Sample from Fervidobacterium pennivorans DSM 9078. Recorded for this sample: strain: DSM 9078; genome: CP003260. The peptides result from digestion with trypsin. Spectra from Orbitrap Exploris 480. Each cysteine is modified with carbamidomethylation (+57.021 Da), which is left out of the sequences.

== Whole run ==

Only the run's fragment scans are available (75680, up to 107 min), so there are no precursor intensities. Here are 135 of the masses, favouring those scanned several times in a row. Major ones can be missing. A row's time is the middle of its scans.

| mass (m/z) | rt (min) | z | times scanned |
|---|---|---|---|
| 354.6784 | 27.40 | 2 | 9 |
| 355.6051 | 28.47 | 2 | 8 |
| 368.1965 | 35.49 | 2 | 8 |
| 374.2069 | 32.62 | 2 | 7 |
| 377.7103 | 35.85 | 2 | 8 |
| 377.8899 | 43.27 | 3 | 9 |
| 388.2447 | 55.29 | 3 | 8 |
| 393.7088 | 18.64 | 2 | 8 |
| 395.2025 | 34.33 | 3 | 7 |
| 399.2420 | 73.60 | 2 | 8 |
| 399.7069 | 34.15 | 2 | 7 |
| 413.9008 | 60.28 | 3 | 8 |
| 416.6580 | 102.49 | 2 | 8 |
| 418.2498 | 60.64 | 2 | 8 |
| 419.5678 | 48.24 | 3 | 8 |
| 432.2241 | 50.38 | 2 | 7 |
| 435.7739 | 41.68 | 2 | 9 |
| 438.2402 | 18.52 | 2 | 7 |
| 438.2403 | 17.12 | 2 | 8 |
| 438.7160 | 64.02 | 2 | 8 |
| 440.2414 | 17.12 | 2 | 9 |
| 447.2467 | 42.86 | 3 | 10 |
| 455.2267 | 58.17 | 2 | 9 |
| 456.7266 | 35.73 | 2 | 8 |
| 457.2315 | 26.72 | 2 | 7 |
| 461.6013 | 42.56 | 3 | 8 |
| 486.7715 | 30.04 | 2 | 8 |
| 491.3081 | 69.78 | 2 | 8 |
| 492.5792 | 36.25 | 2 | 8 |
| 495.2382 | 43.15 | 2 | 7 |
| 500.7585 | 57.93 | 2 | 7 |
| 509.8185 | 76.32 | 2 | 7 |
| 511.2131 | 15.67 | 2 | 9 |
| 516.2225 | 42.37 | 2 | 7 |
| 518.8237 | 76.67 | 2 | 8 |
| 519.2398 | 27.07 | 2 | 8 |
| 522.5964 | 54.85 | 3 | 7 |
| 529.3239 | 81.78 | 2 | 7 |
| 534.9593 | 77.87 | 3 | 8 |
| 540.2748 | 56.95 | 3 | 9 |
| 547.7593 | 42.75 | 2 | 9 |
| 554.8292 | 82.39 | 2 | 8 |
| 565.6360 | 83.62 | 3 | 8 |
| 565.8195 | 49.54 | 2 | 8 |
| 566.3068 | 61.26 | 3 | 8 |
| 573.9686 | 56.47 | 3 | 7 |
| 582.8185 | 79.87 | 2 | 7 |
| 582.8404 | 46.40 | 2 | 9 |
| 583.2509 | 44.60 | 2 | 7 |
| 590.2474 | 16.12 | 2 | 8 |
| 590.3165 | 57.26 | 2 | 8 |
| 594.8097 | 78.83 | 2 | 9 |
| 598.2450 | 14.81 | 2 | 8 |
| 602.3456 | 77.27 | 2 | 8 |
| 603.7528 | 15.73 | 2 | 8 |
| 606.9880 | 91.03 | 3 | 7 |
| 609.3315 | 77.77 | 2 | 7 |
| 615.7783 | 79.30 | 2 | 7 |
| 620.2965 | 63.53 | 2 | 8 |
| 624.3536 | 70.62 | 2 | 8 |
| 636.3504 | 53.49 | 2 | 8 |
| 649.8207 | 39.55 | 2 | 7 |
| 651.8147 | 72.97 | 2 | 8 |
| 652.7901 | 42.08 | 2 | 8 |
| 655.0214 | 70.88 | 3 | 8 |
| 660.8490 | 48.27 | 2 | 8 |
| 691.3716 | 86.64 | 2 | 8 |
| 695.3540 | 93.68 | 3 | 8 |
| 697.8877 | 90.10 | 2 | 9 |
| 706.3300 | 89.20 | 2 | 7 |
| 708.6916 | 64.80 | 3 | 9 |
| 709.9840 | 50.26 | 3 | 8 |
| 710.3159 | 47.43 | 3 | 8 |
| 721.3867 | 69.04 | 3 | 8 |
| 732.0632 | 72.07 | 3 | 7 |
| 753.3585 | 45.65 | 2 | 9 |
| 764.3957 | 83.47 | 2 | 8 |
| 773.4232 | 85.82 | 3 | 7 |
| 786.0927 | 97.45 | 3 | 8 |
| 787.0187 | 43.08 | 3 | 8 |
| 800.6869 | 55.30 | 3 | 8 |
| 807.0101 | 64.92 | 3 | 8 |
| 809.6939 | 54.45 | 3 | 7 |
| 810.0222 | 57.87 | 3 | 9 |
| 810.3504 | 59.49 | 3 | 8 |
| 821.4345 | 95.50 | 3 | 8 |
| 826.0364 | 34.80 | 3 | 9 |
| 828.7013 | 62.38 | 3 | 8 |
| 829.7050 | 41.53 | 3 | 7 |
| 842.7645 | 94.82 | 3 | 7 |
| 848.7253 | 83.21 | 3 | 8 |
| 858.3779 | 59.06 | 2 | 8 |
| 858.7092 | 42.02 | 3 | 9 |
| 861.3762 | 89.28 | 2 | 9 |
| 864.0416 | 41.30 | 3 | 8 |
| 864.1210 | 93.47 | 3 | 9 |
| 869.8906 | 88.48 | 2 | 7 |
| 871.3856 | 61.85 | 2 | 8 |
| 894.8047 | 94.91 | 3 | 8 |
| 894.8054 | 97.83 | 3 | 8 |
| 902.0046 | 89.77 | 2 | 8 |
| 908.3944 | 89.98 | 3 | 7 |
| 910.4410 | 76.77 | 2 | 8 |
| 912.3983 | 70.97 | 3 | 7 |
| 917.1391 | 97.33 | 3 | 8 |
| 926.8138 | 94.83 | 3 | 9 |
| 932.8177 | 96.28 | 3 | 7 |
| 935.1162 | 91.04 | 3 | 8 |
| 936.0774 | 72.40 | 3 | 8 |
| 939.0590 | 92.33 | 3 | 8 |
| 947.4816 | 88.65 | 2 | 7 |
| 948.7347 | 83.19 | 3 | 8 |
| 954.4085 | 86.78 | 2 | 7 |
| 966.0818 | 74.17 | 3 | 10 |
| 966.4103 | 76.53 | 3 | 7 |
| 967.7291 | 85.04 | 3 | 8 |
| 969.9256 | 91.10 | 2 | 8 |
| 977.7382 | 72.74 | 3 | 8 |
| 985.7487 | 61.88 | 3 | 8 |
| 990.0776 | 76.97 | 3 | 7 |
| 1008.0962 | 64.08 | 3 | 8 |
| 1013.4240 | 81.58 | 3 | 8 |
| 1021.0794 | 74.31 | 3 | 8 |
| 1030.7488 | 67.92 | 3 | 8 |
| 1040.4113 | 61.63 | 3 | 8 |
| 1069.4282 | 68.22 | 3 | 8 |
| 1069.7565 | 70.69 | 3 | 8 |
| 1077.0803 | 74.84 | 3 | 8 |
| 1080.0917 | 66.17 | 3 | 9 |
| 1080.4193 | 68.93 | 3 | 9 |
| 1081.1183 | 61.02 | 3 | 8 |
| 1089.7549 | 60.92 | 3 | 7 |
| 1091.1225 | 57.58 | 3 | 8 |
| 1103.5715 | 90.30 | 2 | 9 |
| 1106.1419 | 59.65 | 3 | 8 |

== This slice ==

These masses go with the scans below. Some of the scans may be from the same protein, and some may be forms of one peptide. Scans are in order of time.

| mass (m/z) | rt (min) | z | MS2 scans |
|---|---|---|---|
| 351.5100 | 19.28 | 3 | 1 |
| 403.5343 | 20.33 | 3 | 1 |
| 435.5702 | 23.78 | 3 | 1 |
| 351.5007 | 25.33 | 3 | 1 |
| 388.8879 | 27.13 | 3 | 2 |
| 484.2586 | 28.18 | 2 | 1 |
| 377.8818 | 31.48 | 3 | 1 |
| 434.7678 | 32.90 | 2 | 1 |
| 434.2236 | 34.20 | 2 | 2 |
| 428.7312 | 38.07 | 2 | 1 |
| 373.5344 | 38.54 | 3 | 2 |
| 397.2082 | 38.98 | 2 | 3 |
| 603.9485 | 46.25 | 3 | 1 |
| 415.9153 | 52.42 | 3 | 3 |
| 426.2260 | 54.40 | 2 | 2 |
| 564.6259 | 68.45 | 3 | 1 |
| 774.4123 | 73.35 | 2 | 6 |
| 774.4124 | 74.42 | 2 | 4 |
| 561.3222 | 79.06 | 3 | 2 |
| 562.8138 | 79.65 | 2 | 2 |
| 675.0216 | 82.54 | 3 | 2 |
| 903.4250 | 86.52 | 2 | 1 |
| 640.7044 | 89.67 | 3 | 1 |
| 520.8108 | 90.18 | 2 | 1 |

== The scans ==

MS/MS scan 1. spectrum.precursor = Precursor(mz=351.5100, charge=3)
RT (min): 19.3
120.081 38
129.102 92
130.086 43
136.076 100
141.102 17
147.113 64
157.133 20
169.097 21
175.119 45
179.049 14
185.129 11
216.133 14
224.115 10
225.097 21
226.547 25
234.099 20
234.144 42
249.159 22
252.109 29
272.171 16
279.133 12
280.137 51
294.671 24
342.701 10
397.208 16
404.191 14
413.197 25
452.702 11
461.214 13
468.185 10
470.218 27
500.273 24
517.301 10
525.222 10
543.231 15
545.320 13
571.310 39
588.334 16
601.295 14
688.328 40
Fragment annotation: F immonium at 120.081; y1-18 at 129.102; y1-17 at 130.086; Y immonium at 136.076; y1 at 147.113; y2-18 at 216.133; internal-HS at 225.097; y2 at 234.144; internal-GGH at 252.109; y3 at 397.208; y7-18^2+ at 404.191; y7^2+ at 413.197; y9-18^2+ at 461.214; y9^2+ at 470.218; y5 at 601.295; y6 at 688.328
Assignment: IGGHSGFYSK (99%)
Source protein: CRISPR system Cms protein Csm5 (Ferpe_1550, H9UDM4)

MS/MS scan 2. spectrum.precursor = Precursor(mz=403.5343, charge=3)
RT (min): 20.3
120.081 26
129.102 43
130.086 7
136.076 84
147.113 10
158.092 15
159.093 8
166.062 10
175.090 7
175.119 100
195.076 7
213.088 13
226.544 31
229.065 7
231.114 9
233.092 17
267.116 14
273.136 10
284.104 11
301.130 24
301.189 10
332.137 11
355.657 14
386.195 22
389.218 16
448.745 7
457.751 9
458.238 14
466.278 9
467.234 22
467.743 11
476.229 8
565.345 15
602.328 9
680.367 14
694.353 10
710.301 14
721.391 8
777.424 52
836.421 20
Fragment annotation: Y immonium at 136.076; y1-17 at 158.092; y1 at 175.119; internal-PD at 213.088; a2 at 267.116; internal-YH-28 at 273.136; internal-YH at 301.130; y6^2+ at 389.218; y7-18^2+ at 448.745; y7^2+ at 457.751; y3 at 466.278; y4 at 565.345; y5 at 680.367; y6 at 777.424
Assignment: MYHPDVYKR (99%)
Source protein: Glycosyltransferase (Ferpe_1848, H9UEF5)

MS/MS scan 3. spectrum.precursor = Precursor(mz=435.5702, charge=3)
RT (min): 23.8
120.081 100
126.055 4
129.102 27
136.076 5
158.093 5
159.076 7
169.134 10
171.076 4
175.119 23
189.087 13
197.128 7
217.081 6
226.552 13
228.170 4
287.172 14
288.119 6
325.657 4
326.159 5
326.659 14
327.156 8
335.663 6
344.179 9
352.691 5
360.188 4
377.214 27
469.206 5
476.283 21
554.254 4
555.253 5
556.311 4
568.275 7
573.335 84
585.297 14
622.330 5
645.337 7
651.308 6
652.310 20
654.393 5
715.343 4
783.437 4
Fragment annotation: F immonium at 120.081; y1-17 at 158.093; internal-PV-28 at 169.134; y1 at 175.119; internal-PV at 197.128; b2 at 228.170; y5^2+ at 287.172; y3-17 at 360.188; y3 at 377.214; y4 at 476.283; y5-17 at 556.311; b5-17 at 568.275; y5 at 573.335; b5 at 585.297; b6-17 at 715.343
Assignment: VKENNFPVTTR (99%)
Source protein: CRISPR system Cms protein Csm5 (Ferpe_1550, H9UDM4)

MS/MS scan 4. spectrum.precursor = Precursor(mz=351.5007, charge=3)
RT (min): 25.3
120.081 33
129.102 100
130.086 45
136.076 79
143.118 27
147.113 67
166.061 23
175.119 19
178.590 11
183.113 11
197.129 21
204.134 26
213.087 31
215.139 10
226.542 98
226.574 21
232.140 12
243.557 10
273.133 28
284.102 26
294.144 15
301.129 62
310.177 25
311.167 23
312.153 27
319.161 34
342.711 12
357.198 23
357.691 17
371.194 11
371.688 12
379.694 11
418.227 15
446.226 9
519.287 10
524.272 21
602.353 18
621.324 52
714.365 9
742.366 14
Relative to scan 2, the neutral mass is about 156.10 Da lighter. Moved by the same mass, divided by the ion's charge: scan 2's y3 to 310.177 (y2 here), y5 to 524.272 (y4 here), y6 to 621.324 (y5 here), y6^2+ to 311.167 (y5^2+ here), y7^2+ to 379.694 (y6^2+ here).
Fragment annotation: y1-18 at 129.102; y1-17 at 130.086; Y immonium at 136.076; y1 at 147.113; y2 at 310.177; y5^2+ at 311.167; y6^2+ at 379.694; y4 at 524.272; y5 at 621.324
Assignment: MYHPDVYK (99%)
Source protein: Glycosyltransferase (Ferpe_1848, H9UEF5)

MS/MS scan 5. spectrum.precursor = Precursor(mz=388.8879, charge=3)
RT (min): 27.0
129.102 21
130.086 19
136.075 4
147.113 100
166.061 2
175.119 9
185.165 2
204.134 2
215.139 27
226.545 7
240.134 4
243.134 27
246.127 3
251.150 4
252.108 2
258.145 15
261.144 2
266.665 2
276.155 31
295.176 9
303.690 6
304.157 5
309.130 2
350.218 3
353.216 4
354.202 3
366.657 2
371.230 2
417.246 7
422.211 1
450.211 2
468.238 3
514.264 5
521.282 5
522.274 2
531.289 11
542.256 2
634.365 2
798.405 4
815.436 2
Fragment annotation: y1 at 175.119; a2 at 185.165; b5^2+ at 261.144; y2 at 304.157; b3 at 350.218; y3 at 417.246; y8-17^2+ at 468.238; y4-17 at 514.264; b5 at 521.282; y4 at 531.289; b6 at 634.365; y7-17 at 798.405; y7 at 815.436
Assignment: VIHNGLNLER (99%)
Source protein: Glycosyltransferase (Ferpe_1848, H9UEF5)

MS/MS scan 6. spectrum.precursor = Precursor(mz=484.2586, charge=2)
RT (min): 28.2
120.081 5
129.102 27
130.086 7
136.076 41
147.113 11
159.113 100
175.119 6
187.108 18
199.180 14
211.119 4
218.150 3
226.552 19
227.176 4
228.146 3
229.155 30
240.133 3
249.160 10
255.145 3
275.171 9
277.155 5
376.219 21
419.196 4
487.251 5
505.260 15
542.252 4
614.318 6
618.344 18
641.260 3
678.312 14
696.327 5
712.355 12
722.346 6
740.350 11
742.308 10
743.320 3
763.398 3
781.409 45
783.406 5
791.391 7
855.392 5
Fragment annotation: y1-18 at 129.102; y1-17 at 130.086; Y immonium at 136.076; y1 at 147.113; a2 at 159.113; b2 at 187.108; y2 at 218.150; internal-YL-28 at 249.160; y3 at 275.171; internal-YL at 277.155; y4 at 376.219; y5-18 at 487.251; y5 at 505.260; y6 at 618.344; y7-18 at 763.398; y7 at 781.409
Assignment: SVYLETGAK (99%)
Source protein: Glycosyl transferase (Ferpe_0112, H9U9T0)

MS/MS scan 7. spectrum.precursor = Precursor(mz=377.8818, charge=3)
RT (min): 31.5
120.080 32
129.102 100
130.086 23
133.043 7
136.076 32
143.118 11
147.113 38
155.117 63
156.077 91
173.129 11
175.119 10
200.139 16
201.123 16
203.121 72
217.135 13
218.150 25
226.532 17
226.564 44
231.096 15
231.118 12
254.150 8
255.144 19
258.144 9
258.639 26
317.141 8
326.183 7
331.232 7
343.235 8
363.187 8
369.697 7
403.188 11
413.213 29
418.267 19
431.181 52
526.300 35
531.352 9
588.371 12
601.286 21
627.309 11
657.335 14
Fragment annotation: y1-18 at 129.102; y1-17 at 130.086; a1 at 133.043; y1 at 147.113; y2-18 at 200.139; y2-17 at 201.123; y2 at 218.150; internal-GLS at 258.144; b2 at 317.141; y3 at 331.232; a3 at 403.188; y4 at 418.267; b3 at 431.181; y5 at 531.352; y6 at 588.371; b5 at 601.286
Assignment: CRNIGLSLAK (99%)
Source protein: Glycosyl transferase (Ferpe_0112, H9U9T0)

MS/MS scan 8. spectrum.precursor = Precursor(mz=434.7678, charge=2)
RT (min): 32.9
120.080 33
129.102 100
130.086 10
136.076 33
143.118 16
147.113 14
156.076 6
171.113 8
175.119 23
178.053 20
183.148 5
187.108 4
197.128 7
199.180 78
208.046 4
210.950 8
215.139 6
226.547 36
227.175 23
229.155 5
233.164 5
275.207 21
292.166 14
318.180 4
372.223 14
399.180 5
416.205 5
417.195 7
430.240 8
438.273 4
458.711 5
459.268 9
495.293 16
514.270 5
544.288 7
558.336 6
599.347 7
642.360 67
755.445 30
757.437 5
Fragment annotation: F immonium at 120.080; y1-18 at 129.102; y1-17 at 130.086; Y immonium at 136.076; y1 at 147.113; a2 at 199.180; b2 at 227.175; y2 at 275.207; internal-YK at 292.166; internal-LFG at 318.180; y3 at 438.273; y4 at 495.293; y5 at 642.360; y6 at 755.445
Assignment: ILFGYKK (95%)
Source protein: CRISPR system Cms protein Csm5 (Ferpe_1550, H9UDM4)

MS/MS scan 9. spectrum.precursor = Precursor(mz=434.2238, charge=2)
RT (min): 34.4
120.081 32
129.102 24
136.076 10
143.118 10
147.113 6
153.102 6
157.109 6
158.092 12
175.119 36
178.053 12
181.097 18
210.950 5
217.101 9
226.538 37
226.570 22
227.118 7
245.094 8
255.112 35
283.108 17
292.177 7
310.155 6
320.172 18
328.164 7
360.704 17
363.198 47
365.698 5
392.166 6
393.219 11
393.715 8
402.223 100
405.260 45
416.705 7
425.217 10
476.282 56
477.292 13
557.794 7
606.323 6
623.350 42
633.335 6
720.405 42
Fragment annotation: F immonium at 120.081; y1-18 at 157.109; y1-17 at 158.092; y1 at 175.119; b2-64 at 181.097; a2 at 217.101; b2 at 245.094; b3-64 at 328.164; y6^2+ at 360.704; y3 at 363.198; b3 at 392.166; parent-64^2+ at 402.223; parent-18^2+ at 425.217; y4 at 476.282; y5-17 at 606.323; y5 at 623.350; y6 at 720.405
Assignment: M[Oxidation]PFLSTR (99%)
Source protein: Glycosyl transferase (Ferpe_0112, H9U9T0)

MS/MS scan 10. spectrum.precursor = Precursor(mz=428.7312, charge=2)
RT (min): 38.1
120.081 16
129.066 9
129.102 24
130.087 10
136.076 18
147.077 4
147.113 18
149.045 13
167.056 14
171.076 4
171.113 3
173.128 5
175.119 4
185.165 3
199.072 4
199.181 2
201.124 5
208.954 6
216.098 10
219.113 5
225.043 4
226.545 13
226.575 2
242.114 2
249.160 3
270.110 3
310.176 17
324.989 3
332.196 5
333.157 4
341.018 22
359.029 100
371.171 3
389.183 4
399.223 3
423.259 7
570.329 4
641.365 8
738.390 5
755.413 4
Fragment annotation: F immonium at 120.081; y1-18 at 129.102; y1-17 at 130.087; Y immonium at 136.076; y1 at 147.113; b2-17 at 199.072; b2 at 216.098; b3-17 at 270.110; y2 at 310.176; internal-AFL at 332.196; internal-NAF at 333.157; y3 at 423.259; y4 at 570.329; y5 at 641.365; y6 at 755.413
Assignment: TNAFLYK (99%)
Source protein: Glycosyltransferase (Ferpe_1848, H9UEF5)

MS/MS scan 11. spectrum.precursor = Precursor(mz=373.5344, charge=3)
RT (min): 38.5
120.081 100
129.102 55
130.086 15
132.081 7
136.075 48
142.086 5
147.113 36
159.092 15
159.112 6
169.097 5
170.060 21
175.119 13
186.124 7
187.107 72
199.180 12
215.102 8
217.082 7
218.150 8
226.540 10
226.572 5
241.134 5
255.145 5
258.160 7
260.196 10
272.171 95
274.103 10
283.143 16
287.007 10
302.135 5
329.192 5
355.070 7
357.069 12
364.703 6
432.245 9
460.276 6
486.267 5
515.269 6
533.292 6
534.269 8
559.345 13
Fragment annotation: F immonium at 120.081; y1-18 at 129.102; y1-17 at 130.086; Y immonium at 136.075; y1 at 147.113; y3-18^2+ at 159.092; a2 at 283.143; y4 at 432.245; y8^2+ at 486.267; y5 at 533.292
Assignment: FYFKTPTSK (99%)
Source protein: Glycosyl transferase (Ferpe_0112, H9U9T0)

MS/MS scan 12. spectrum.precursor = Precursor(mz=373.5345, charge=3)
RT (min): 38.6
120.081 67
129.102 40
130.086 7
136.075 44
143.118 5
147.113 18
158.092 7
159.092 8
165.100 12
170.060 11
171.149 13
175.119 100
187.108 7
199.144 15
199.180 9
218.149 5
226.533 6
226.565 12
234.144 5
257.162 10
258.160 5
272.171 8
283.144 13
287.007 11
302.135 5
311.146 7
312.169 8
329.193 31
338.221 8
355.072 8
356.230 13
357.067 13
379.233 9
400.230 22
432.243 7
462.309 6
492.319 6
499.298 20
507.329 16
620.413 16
Fragment annotation: F immonium at 120.081; y1-18 at 129.102; y1-17 at 130.086; Y immonium at 136.075; y1 at 147.113; y3-18^2+ at 159.092; y2 at 234.144; a2 at 283.144; y4 at 432.243
Assignment: FYFKTPTSK (90%)
Source protein: Glycosyl transferase (Ferpe_0112, H9U9T0)
Probably mixed in: KPPLAIVAPGR, 3+, precursor 373.57. Ions: y1 at 175.119; y3 at 329.193; y4 at 400.230; y5 at 499.298; b5 at 507.329; b6 at 620.413

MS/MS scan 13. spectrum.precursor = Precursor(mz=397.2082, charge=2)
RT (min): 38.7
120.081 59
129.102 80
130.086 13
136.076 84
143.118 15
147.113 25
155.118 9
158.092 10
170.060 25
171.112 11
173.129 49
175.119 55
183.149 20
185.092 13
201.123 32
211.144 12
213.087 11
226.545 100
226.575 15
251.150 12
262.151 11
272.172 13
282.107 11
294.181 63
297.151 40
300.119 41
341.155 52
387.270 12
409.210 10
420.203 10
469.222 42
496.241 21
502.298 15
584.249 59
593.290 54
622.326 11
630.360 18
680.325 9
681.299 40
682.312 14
Fragment annotation: F immonium at 120.081; y1-18 at 129.102; y1-17 at 130.086; y1 at 147.113; a2 at 173.129; b2 at 201.123; internal-PSD-18 at 282.107; y2 at 294.181; y5^2+ at 297.151; internal-PSD at 300.119; y3 at 409.210; y4 at 496.241; y5 at 593.290; y6 at 680.325
Assignment: LSPSDFK (99%)
Source protein: Glycosyl transferase (Ferpe_0112, H9U9T0)

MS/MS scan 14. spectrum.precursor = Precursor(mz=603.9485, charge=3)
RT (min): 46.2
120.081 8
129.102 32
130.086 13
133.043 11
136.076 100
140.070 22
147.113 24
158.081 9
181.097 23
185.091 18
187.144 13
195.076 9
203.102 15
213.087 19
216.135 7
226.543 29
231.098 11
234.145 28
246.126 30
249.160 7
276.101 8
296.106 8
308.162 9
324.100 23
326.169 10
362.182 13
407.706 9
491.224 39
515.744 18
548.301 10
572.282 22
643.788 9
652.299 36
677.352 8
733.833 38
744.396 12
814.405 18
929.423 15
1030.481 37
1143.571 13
Fragment annotation: y1-18 at 129.102; y1-17 at 130.086; C(cam) immonium at 133.043; Y immonium at 136.076; y1 at 147.113; a2 at 203.102; b2-18 at 213.087; y2-18 at 216.135; b2 at 231.098; y2 at 234.145; internal-YC-28 at 296.106; internal-YC at 324.100; b3-18 at 326.169; y7^2+ at 407.706; y9^2+ at 515.744; y5 at 548.301; y10^2+ at 572.282; y11-17^2+ at 643.788; y11^2+ at 652.299; y6 at 677.352; y12^2+ at 733.833; y7 at 814.405; y8 at 929.423; y9 at 1030.481; y10 at 1143.571
Assignment: ETIYCITDHENSLSK (99%)
Source protein: Glycosyl transferase (Ferpe_0112, H9U9T0)

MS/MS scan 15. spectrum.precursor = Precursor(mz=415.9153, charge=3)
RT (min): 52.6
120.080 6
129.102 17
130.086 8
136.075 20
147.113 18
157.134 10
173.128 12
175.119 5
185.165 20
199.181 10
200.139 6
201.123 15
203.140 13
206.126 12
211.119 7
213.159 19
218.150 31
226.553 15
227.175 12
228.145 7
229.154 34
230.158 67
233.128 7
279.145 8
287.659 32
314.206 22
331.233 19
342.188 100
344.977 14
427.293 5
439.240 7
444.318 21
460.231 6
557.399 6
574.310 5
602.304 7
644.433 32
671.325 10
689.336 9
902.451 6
Fragment annotation: none
Assignment: no reliable match

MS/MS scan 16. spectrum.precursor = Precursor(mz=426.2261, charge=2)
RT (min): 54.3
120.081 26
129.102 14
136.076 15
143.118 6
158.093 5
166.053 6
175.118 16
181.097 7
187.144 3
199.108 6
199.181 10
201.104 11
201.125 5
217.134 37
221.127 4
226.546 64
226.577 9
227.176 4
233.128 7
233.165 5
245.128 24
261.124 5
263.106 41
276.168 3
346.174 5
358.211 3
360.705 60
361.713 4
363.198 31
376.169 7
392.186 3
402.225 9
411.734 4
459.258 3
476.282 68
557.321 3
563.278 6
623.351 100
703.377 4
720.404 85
Relative to scan 9, this peptide measures about 16.00 Da lighter. Shared peaks include scan 9's y1, y3, y4, y5, y6 and y6^2+. Moved by the same mass: scan 9's b3 to 376.169.
Fragment annotation: F immonium at 120.081; y1-17 at 158.093; y1 at 175.118; a2 at 201.104; internal-LS at 201.125; internal-PF-28 at 217.134; internal-PF at 245.128; y2 at 276.168; y3-17 at 346.174; internal-PFL at 358.211; y6^2+ at 360.705; y3 at 363.198; b3 at 376.169; y4-17 at 459.258; y4 at 476.282; y5 at 623.351; y6-17 at 703.377; y6 at 720.404
Assignment: MPFLSTR (99%)
Source protein: Glycosyl transferase (Ferpe_0112, H9U9T0)

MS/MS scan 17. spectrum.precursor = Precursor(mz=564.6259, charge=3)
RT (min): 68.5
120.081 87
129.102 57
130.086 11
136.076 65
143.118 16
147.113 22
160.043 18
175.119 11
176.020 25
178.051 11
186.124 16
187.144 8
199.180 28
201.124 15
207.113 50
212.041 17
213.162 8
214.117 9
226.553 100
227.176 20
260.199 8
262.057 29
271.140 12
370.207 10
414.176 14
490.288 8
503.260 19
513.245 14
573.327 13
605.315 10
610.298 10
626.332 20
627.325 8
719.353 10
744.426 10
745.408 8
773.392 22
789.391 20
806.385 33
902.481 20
Fragment annotation: F immonium at 120.081; y1-18 at 129.102; y1-17 at 130.086; y1 at 147.113; y2 at 260.199; b3 at 414.176; y4 at 490.288; b4 at 513.245; y5 at 605.315; b5 at 626.332; y6 at 719.353; b6 at 773.392; y7 at 806.385
Assignment: FEHVLFLSNDTEIK (99%)
Source protein: Glycosyl transferase (Ferpe_0112, H9U9T0)

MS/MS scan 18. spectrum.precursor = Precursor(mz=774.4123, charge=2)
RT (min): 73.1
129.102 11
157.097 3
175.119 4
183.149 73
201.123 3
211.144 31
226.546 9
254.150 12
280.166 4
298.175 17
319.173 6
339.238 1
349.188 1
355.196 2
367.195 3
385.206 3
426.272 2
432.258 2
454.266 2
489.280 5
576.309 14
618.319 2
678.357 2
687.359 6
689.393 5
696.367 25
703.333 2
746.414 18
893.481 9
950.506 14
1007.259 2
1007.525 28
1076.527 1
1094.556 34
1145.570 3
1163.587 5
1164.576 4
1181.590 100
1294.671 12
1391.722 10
Fragment annotation: y1 at 175.119; a4 at 426.272; y3 at 432.258; b4 at 454.266; b6-18 at 678.357; b11^2+ at 687.359; y5 at 689.393; b6 at 696.367; y8 at 1094.556
Assignment: [Acetyl]-ANLLQNYKEEKR (50%); else another sequence or form (50%)
Source protein: Primase X domain-containing protein (ENT78_09220, A0A7V4KEG8), if the peptide is right

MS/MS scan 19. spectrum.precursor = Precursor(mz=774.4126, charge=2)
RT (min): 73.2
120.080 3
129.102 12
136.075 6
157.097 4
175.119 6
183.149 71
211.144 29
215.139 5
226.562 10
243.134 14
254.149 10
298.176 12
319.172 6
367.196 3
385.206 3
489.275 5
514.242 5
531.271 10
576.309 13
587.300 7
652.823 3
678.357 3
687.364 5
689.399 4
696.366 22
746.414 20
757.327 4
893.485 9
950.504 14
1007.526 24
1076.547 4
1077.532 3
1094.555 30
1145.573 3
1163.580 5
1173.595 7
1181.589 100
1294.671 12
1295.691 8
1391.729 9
Fragment annotation: Y immonium at 136.075; y1 at 175.119; b6-18 at 678.357; y5 at 689.399; b6 at 696.366; y8-18 at 1076.547; y8-17 at 1077.532; y8 at 1094.555
Assignment: [Acetyl]-ANLLQNYKEEKR (70%); else another sequence or form (30%)
Source protein: Primase X domain-containing protein (ENT78_09220, A0A7V4KEG8), if the peptide is right

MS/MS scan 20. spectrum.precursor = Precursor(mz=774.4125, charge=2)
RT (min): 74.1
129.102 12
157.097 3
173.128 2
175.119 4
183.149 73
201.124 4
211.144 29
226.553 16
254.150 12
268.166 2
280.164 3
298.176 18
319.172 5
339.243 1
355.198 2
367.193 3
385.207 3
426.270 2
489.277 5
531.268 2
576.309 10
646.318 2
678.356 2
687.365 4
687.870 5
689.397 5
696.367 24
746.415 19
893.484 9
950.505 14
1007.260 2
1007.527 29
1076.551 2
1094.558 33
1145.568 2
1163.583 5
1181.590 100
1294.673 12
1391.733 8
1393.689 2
Fragment annotation: y1 at 175.119; b6-18 at 678.356; b11^2+ at 687.365; b11^2+ M+1 at 687.870; y5 at 689.397; b6 at 696.367; y8-18 at 1076.551; y8 at 1094.558
Assignment: [Acetyl]-ANLLQNYKEEKR (40%); else another sequence or form (60%)
Source protein: Primase X domain-containing protein (ENT78_09220, A0A7V4KEG8), if the peptide is right

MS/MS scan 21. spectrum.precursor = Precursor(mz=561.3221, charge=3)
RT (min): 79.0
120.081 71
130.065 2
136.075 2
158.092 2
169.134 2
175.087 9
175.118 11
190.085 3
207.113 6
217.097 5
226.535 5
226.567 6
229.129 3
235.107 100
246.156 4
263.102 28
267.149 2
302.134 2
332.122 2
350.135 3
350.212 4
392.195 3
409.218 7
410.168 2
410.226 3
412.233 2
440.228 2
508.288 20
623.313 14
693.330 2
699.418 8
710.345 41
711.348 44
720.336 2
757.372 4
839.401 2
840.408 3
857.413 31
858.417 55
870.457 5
Fragment annotation: y6^2+ at 350.212; y6 at 699.418; b7 at 757.372; b8 at 870.457
Assignment: LSESPKDILPVGWIK (60%); else another sequence or form (40%)
Source protein: CRISPR system Cms protein Csm5 (Ferpe_1550, H9UDM4), if the peptide is right

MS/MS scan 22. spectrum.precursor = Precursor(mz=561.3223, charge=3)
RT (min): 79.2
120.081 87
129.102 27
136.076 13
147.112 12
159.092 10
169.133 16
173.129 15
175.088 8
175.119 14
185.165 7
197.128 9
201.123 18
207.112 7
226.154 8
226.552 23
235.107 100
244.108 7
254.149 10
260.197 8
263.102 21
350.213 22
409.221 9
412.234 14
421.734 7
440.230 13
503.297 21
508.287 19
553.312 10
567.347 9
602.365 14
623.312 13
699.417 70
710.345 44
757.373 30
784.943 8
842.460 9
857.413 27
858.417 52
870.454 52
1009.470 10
Fragment annotation: y1-18 at 129.102; y1 at 147.112; W immonium at 159.092; a2 at 173.129; b2 at 201.123; internal-PVG at 254.149; y2 at 260.197; y6^2+ at 350.213; internal-PVGW at 440.230; y4 at 503.297; internal-PVGWI at 553.312; internal-PKDIL at 567.347; y5 at 602.365; y6 at 699.417; b7 at 757.373; y14^2+ at 784.943; a8 at 842.460; b8 at 870.454
Assignment: LSESPKDILPVGWIK (99%)
Source protein: CRISPR system Cms protein Csm5 (Ferpe_1550, H9UDM4)

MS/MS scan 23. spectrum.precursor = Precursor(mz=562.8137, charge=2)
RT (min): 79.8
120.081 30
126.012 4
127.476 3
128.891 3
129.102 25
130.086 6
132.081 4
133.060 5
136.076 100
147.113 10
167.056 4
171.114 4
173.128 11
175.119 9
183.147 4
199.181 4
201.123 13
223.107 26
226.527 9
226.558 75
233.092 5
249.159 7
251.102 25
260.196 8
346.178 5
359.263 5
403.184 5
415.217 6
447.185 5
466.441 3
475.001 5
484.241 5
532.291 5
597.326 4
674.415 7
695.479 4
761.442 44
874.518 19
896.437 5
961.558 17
Fragment annotation: y1-18 at 129.102; y1-17 at 130.086; Y immonium at 136.076; y1 at 147.113; internal-SI-28 at 173.128; internal-SI at 201.123; a2 at 223.107; b2-18 at 233.092; b2 at 251.102; y2 at 260.196; b3-18 at 346.178; y3 at 359.263; internal-SLSD at 403.184; internal-LSDV at 415.217; y6 at 674.415; y7 at 761.442; y8 at 874.518; y9 at 961.558
Assignment: YSISLSDVLK (99%)
Source protein: Glycosyl transferase (Ferpe_0112, H9U9T0)

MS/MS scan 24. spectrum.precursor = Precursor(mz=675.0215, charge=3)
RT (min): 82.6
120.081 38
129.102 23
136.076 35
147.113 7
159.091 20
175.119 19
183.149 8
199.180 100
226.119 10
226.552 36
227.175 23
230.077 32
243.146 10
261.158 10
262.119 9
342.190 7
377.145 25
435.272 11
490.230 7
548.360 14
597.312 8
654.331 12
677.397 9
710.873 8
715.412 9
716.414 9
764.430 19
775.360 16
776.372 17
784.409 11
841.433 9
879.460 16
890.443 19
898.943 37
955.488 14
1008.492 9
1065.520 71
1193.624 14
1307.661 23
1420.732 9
Fragment annotation: F immonium at 120.081; y1 at 175.119; a2 at 199.180; b2 at 227.175; internal-DN at 230.077; internal-NK at 243.146; internal-FL at 261.158; internal-NF at 262.119; internal-DNF at 377.145; y3 at 435.272; internal-IDNF at 490.230; y4 at 548.360; y10^2+ at 597.312; y11^2+ at 654.331; y5 at 677.397; y12^2+ at 710.873; y6 at 764.430; y13^2+ at 784.409; y14^2+ at 841.433; y7 at 879.460; y15^2+ at 898.943; y16^2+ at 955.488; y8 at 1008.492; y9 at 1065.520; y10 at 1193.624; y11 at 1307.661; y12 at 1420.732
Assignment: LIDNFLNKGEDSELFLR (99%)
Source protein: Glycosyl transferase (Ferpe_0112, H9U9T0)

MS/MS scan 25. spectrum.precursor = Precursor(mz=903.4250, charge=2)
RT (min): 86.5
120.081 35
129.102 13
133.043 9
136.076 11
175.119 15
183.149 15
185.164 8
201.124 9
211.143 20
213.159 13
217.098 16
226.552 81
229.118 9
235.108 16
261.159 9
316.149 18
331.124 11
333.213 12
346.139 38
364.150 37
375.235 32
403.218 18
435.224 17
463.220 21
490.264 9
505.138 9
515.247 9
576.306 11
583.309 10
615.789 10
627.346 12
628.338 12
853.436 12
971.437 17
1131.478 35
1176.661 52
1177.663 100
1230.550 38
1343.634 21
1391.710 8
Fragment annotation: F immonium at 120.081; y1-18 at 129.102; C(cam) immonium at 133.043; b2-18 at 217.098; b2 at 235.108; internal-SEV at 316.149; y3 at 333.213; b3-18 at 346.139; b3 at 364.150; a4 at 435.224; b4 at 463.220; internal-CNDD at 505.138; b5 at 576.306; y5 at 627.346; y8 at 971.437; y9 at 1131.478; y10 at 1230.550; y11 at 1343.634
Assignment: FSEVIVCNDDFFSVK (99%)
Source protein: Glycosyl transferase (Ferpe_0112, H9U9T0)

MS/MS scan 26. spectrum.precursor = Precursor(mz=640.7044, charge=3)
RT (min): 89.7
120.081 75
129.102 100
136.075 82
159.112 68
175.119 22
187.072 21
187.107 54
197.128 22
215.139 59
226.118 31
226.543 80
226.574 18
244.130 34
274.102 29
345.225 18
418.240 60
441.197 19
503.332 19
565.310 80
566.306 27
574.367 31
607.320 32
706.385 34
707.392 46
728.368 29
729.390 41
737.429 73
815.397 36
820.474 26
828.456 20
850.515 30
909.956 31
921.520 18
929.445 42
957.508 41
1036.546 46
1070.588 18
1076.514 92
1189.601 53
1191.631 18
Fragment annotation: y1-18 at 129.102; Y immonium at 136.075; y4 at 503.332; y5 at 574.367; b6 at 729.390; y6 at 737.429; b7 at 828.456; y7 at 850.515; b8 at 957.508; b9 at 1070.588
Assignment: KVEICVVELLYASLRK (90%)
Source protein: Glycosyl transferase (Ferpe_0112, H9U9T0)
Probably mixed in: VSGELDKIFNSYFGVSR, 3+, precursor 639.99. Ions: y1 at 175.119; b2 at 187.107; b3 at 244.130; y4 at 418.240; y5 at 565.310; y6 at 728.368; y8 at 929.445; y9 at 1076.514; y10 at 1189.601

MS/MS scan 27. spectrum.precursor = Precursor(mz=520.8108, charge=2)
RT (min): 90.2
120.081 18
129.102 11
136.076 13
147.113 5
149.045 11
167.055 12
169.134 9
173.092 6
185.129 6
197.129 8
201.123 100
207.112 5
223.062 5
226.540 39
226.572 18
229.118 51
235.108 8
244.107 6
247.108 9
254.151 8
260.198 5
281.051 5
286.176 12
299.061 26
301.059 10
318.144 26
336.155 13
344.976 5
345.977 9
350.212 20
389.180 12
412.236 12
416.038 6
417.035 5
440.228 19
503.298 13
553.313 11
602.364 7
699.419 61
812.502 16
Against scan 22, this peptide measures about 641.34 Da lighter. The peaks in common include that scan's y1, y2, y4, y5, y6 and y6^2+. Shifted by that mass: scan 22's b8 to 229.118 (b2 here).
Fragment annotation: y1-18 at 129.102; y1 at 147.113; internal-PV-28 at 169.134; internal-PV at 197.129; a2 at 201.123; b2 at 229.118; internal-GW at 244.107; internal-PVG at 254.151; y2 at 260.198; y6^2+ at 350.212; internal-PVGW at 440.228; y4 at 503.298; internal-PVGWI at 553.313; y5 at 602.364; y6 at 699.419; y7 at 812.502
Assignment: DILPVGWIK (99%)
Source protein: CRISPR system Cms protein Csm5 (Ferpe_1550, H9UDM4)

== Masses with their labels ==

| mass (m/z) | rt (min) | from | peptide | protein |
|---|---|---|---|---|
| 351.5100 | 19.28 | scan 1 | IGGHSGFYSK | CRISPR system Cms protein Csm5 (H9UDM4) |
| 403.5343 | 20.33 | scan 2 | MYHPDVYKR | Glycosyltransferase (H9UEF5) |
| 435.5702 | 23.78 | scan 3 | VKENNFPVTTR | CRISPR system Cms protein Csm5 (H9UDM4) |
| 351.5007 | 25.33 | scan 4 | MYHPDVYK | Glycosyltransferase (H9UEF5) |
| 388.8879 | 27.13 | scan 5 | VIHNGLNLER | Glycosyltransferase (H9UEF5) |
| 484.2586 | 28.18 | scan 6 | SVYLETGAK | Glycosyl transferase (H9U9T0) |
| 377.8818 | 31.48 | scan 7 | CRNIGLSLAK | Glycosyl transferase (H9U9T0) |
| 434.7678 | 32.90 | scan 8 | ILFGYKK | CRISPR system Cms protein Csm5 (H9UDM4) |
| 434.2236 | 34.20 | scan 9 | M[Oxidation]PFLSTR | Glycosyl transferase (H9U9T0) |
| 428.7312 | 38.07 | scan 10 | TNAFLYK | Glycosyltransferase (H9UEF5) |
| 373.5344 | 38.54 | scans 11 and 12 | FYFKTPTSK | Glycosyl transferase (H9U9T0) |
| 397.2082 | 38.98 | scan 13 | LSPSDFK | Glycosyl transferase (H9U9T0) |
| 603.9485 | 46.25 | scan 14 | ETIYCITDHENSLSK | Glycosyl transferase (H9U9T0) |
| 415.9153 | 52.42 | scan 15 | unassigned | - |
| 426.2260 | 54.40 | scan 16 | MPFLSTR | Glycosyl transferase (H9U9T0) |
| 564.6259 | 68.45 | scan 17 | FEHVLFLSNDTEIK | Glycosyl transferase (H9U9T0) |
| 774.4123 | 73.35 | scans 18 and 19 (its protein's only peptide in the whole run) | [Acetyl]-ANLLQNYKEEKR (uncertain) | Primase X domain-containing protein (A0A7V4KEG8), if the peptide is right (rests on one peptide) |
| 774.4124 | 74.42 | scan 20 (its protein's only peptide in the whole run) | [Acetyl]-ANLLQNYKEEKR (only a guess) | Primase X domain-containing protein (A0A7V4KEG8), if the peptide is right (rests on one peptide) |
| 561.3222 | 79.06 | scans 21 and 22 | LSESPKDILPVGWIK | CRISPR system Cms protein Csm5 (H9UDM4) |
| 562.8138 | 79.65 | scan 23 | YSISLSDVLK | Glycosyl transferase (H9U9T0) |
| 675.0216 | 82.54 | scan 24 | LIDNFLNKGEDSELFLR | Glycosyl transferase (H9U9T0) |
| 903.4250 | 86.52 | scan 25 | FSEVIVCNDDFFSVK | Glycosyl transferase (H9U9T0) |
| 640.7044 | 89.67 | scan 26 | KVEICVVELLYASLRK | Glycosyl transferase (H9U9T0) |
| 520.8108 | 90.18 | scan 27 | DILPVGWIK | CRISPR system Cms protein Csm5 (H9UDM4) |

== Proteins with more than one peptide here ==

- Scans 1, 3, 8, 22 and 27: 5 peptides of CRISPR system Cms protein Csm5 (Ferpe_1550, H9UDM4). These scans cover residues 315-324, 341-358 and 362-376 of its 381 residues. Scan 21 may belong here too.
- Scans 2, 4, 5 and 10: 4 peptides of Glycosyltransferase (Ferpe_1848, H9UEF5). These scans cover residues 230-236, 258-266 and 273-282 of its 456 residues.
- Scans 6, 7, 9, 11, 12, 13, 14, 16, 17, 23, 24, 25 and 26: 11 peptides of Glycosyl transferase (Ferpe_0112, H9U9T0). These scans cover residues 57-70, 75-84, 122-130, 140-165, 179-193, 206-220, 245-277 and 287-293 of its 307 residues.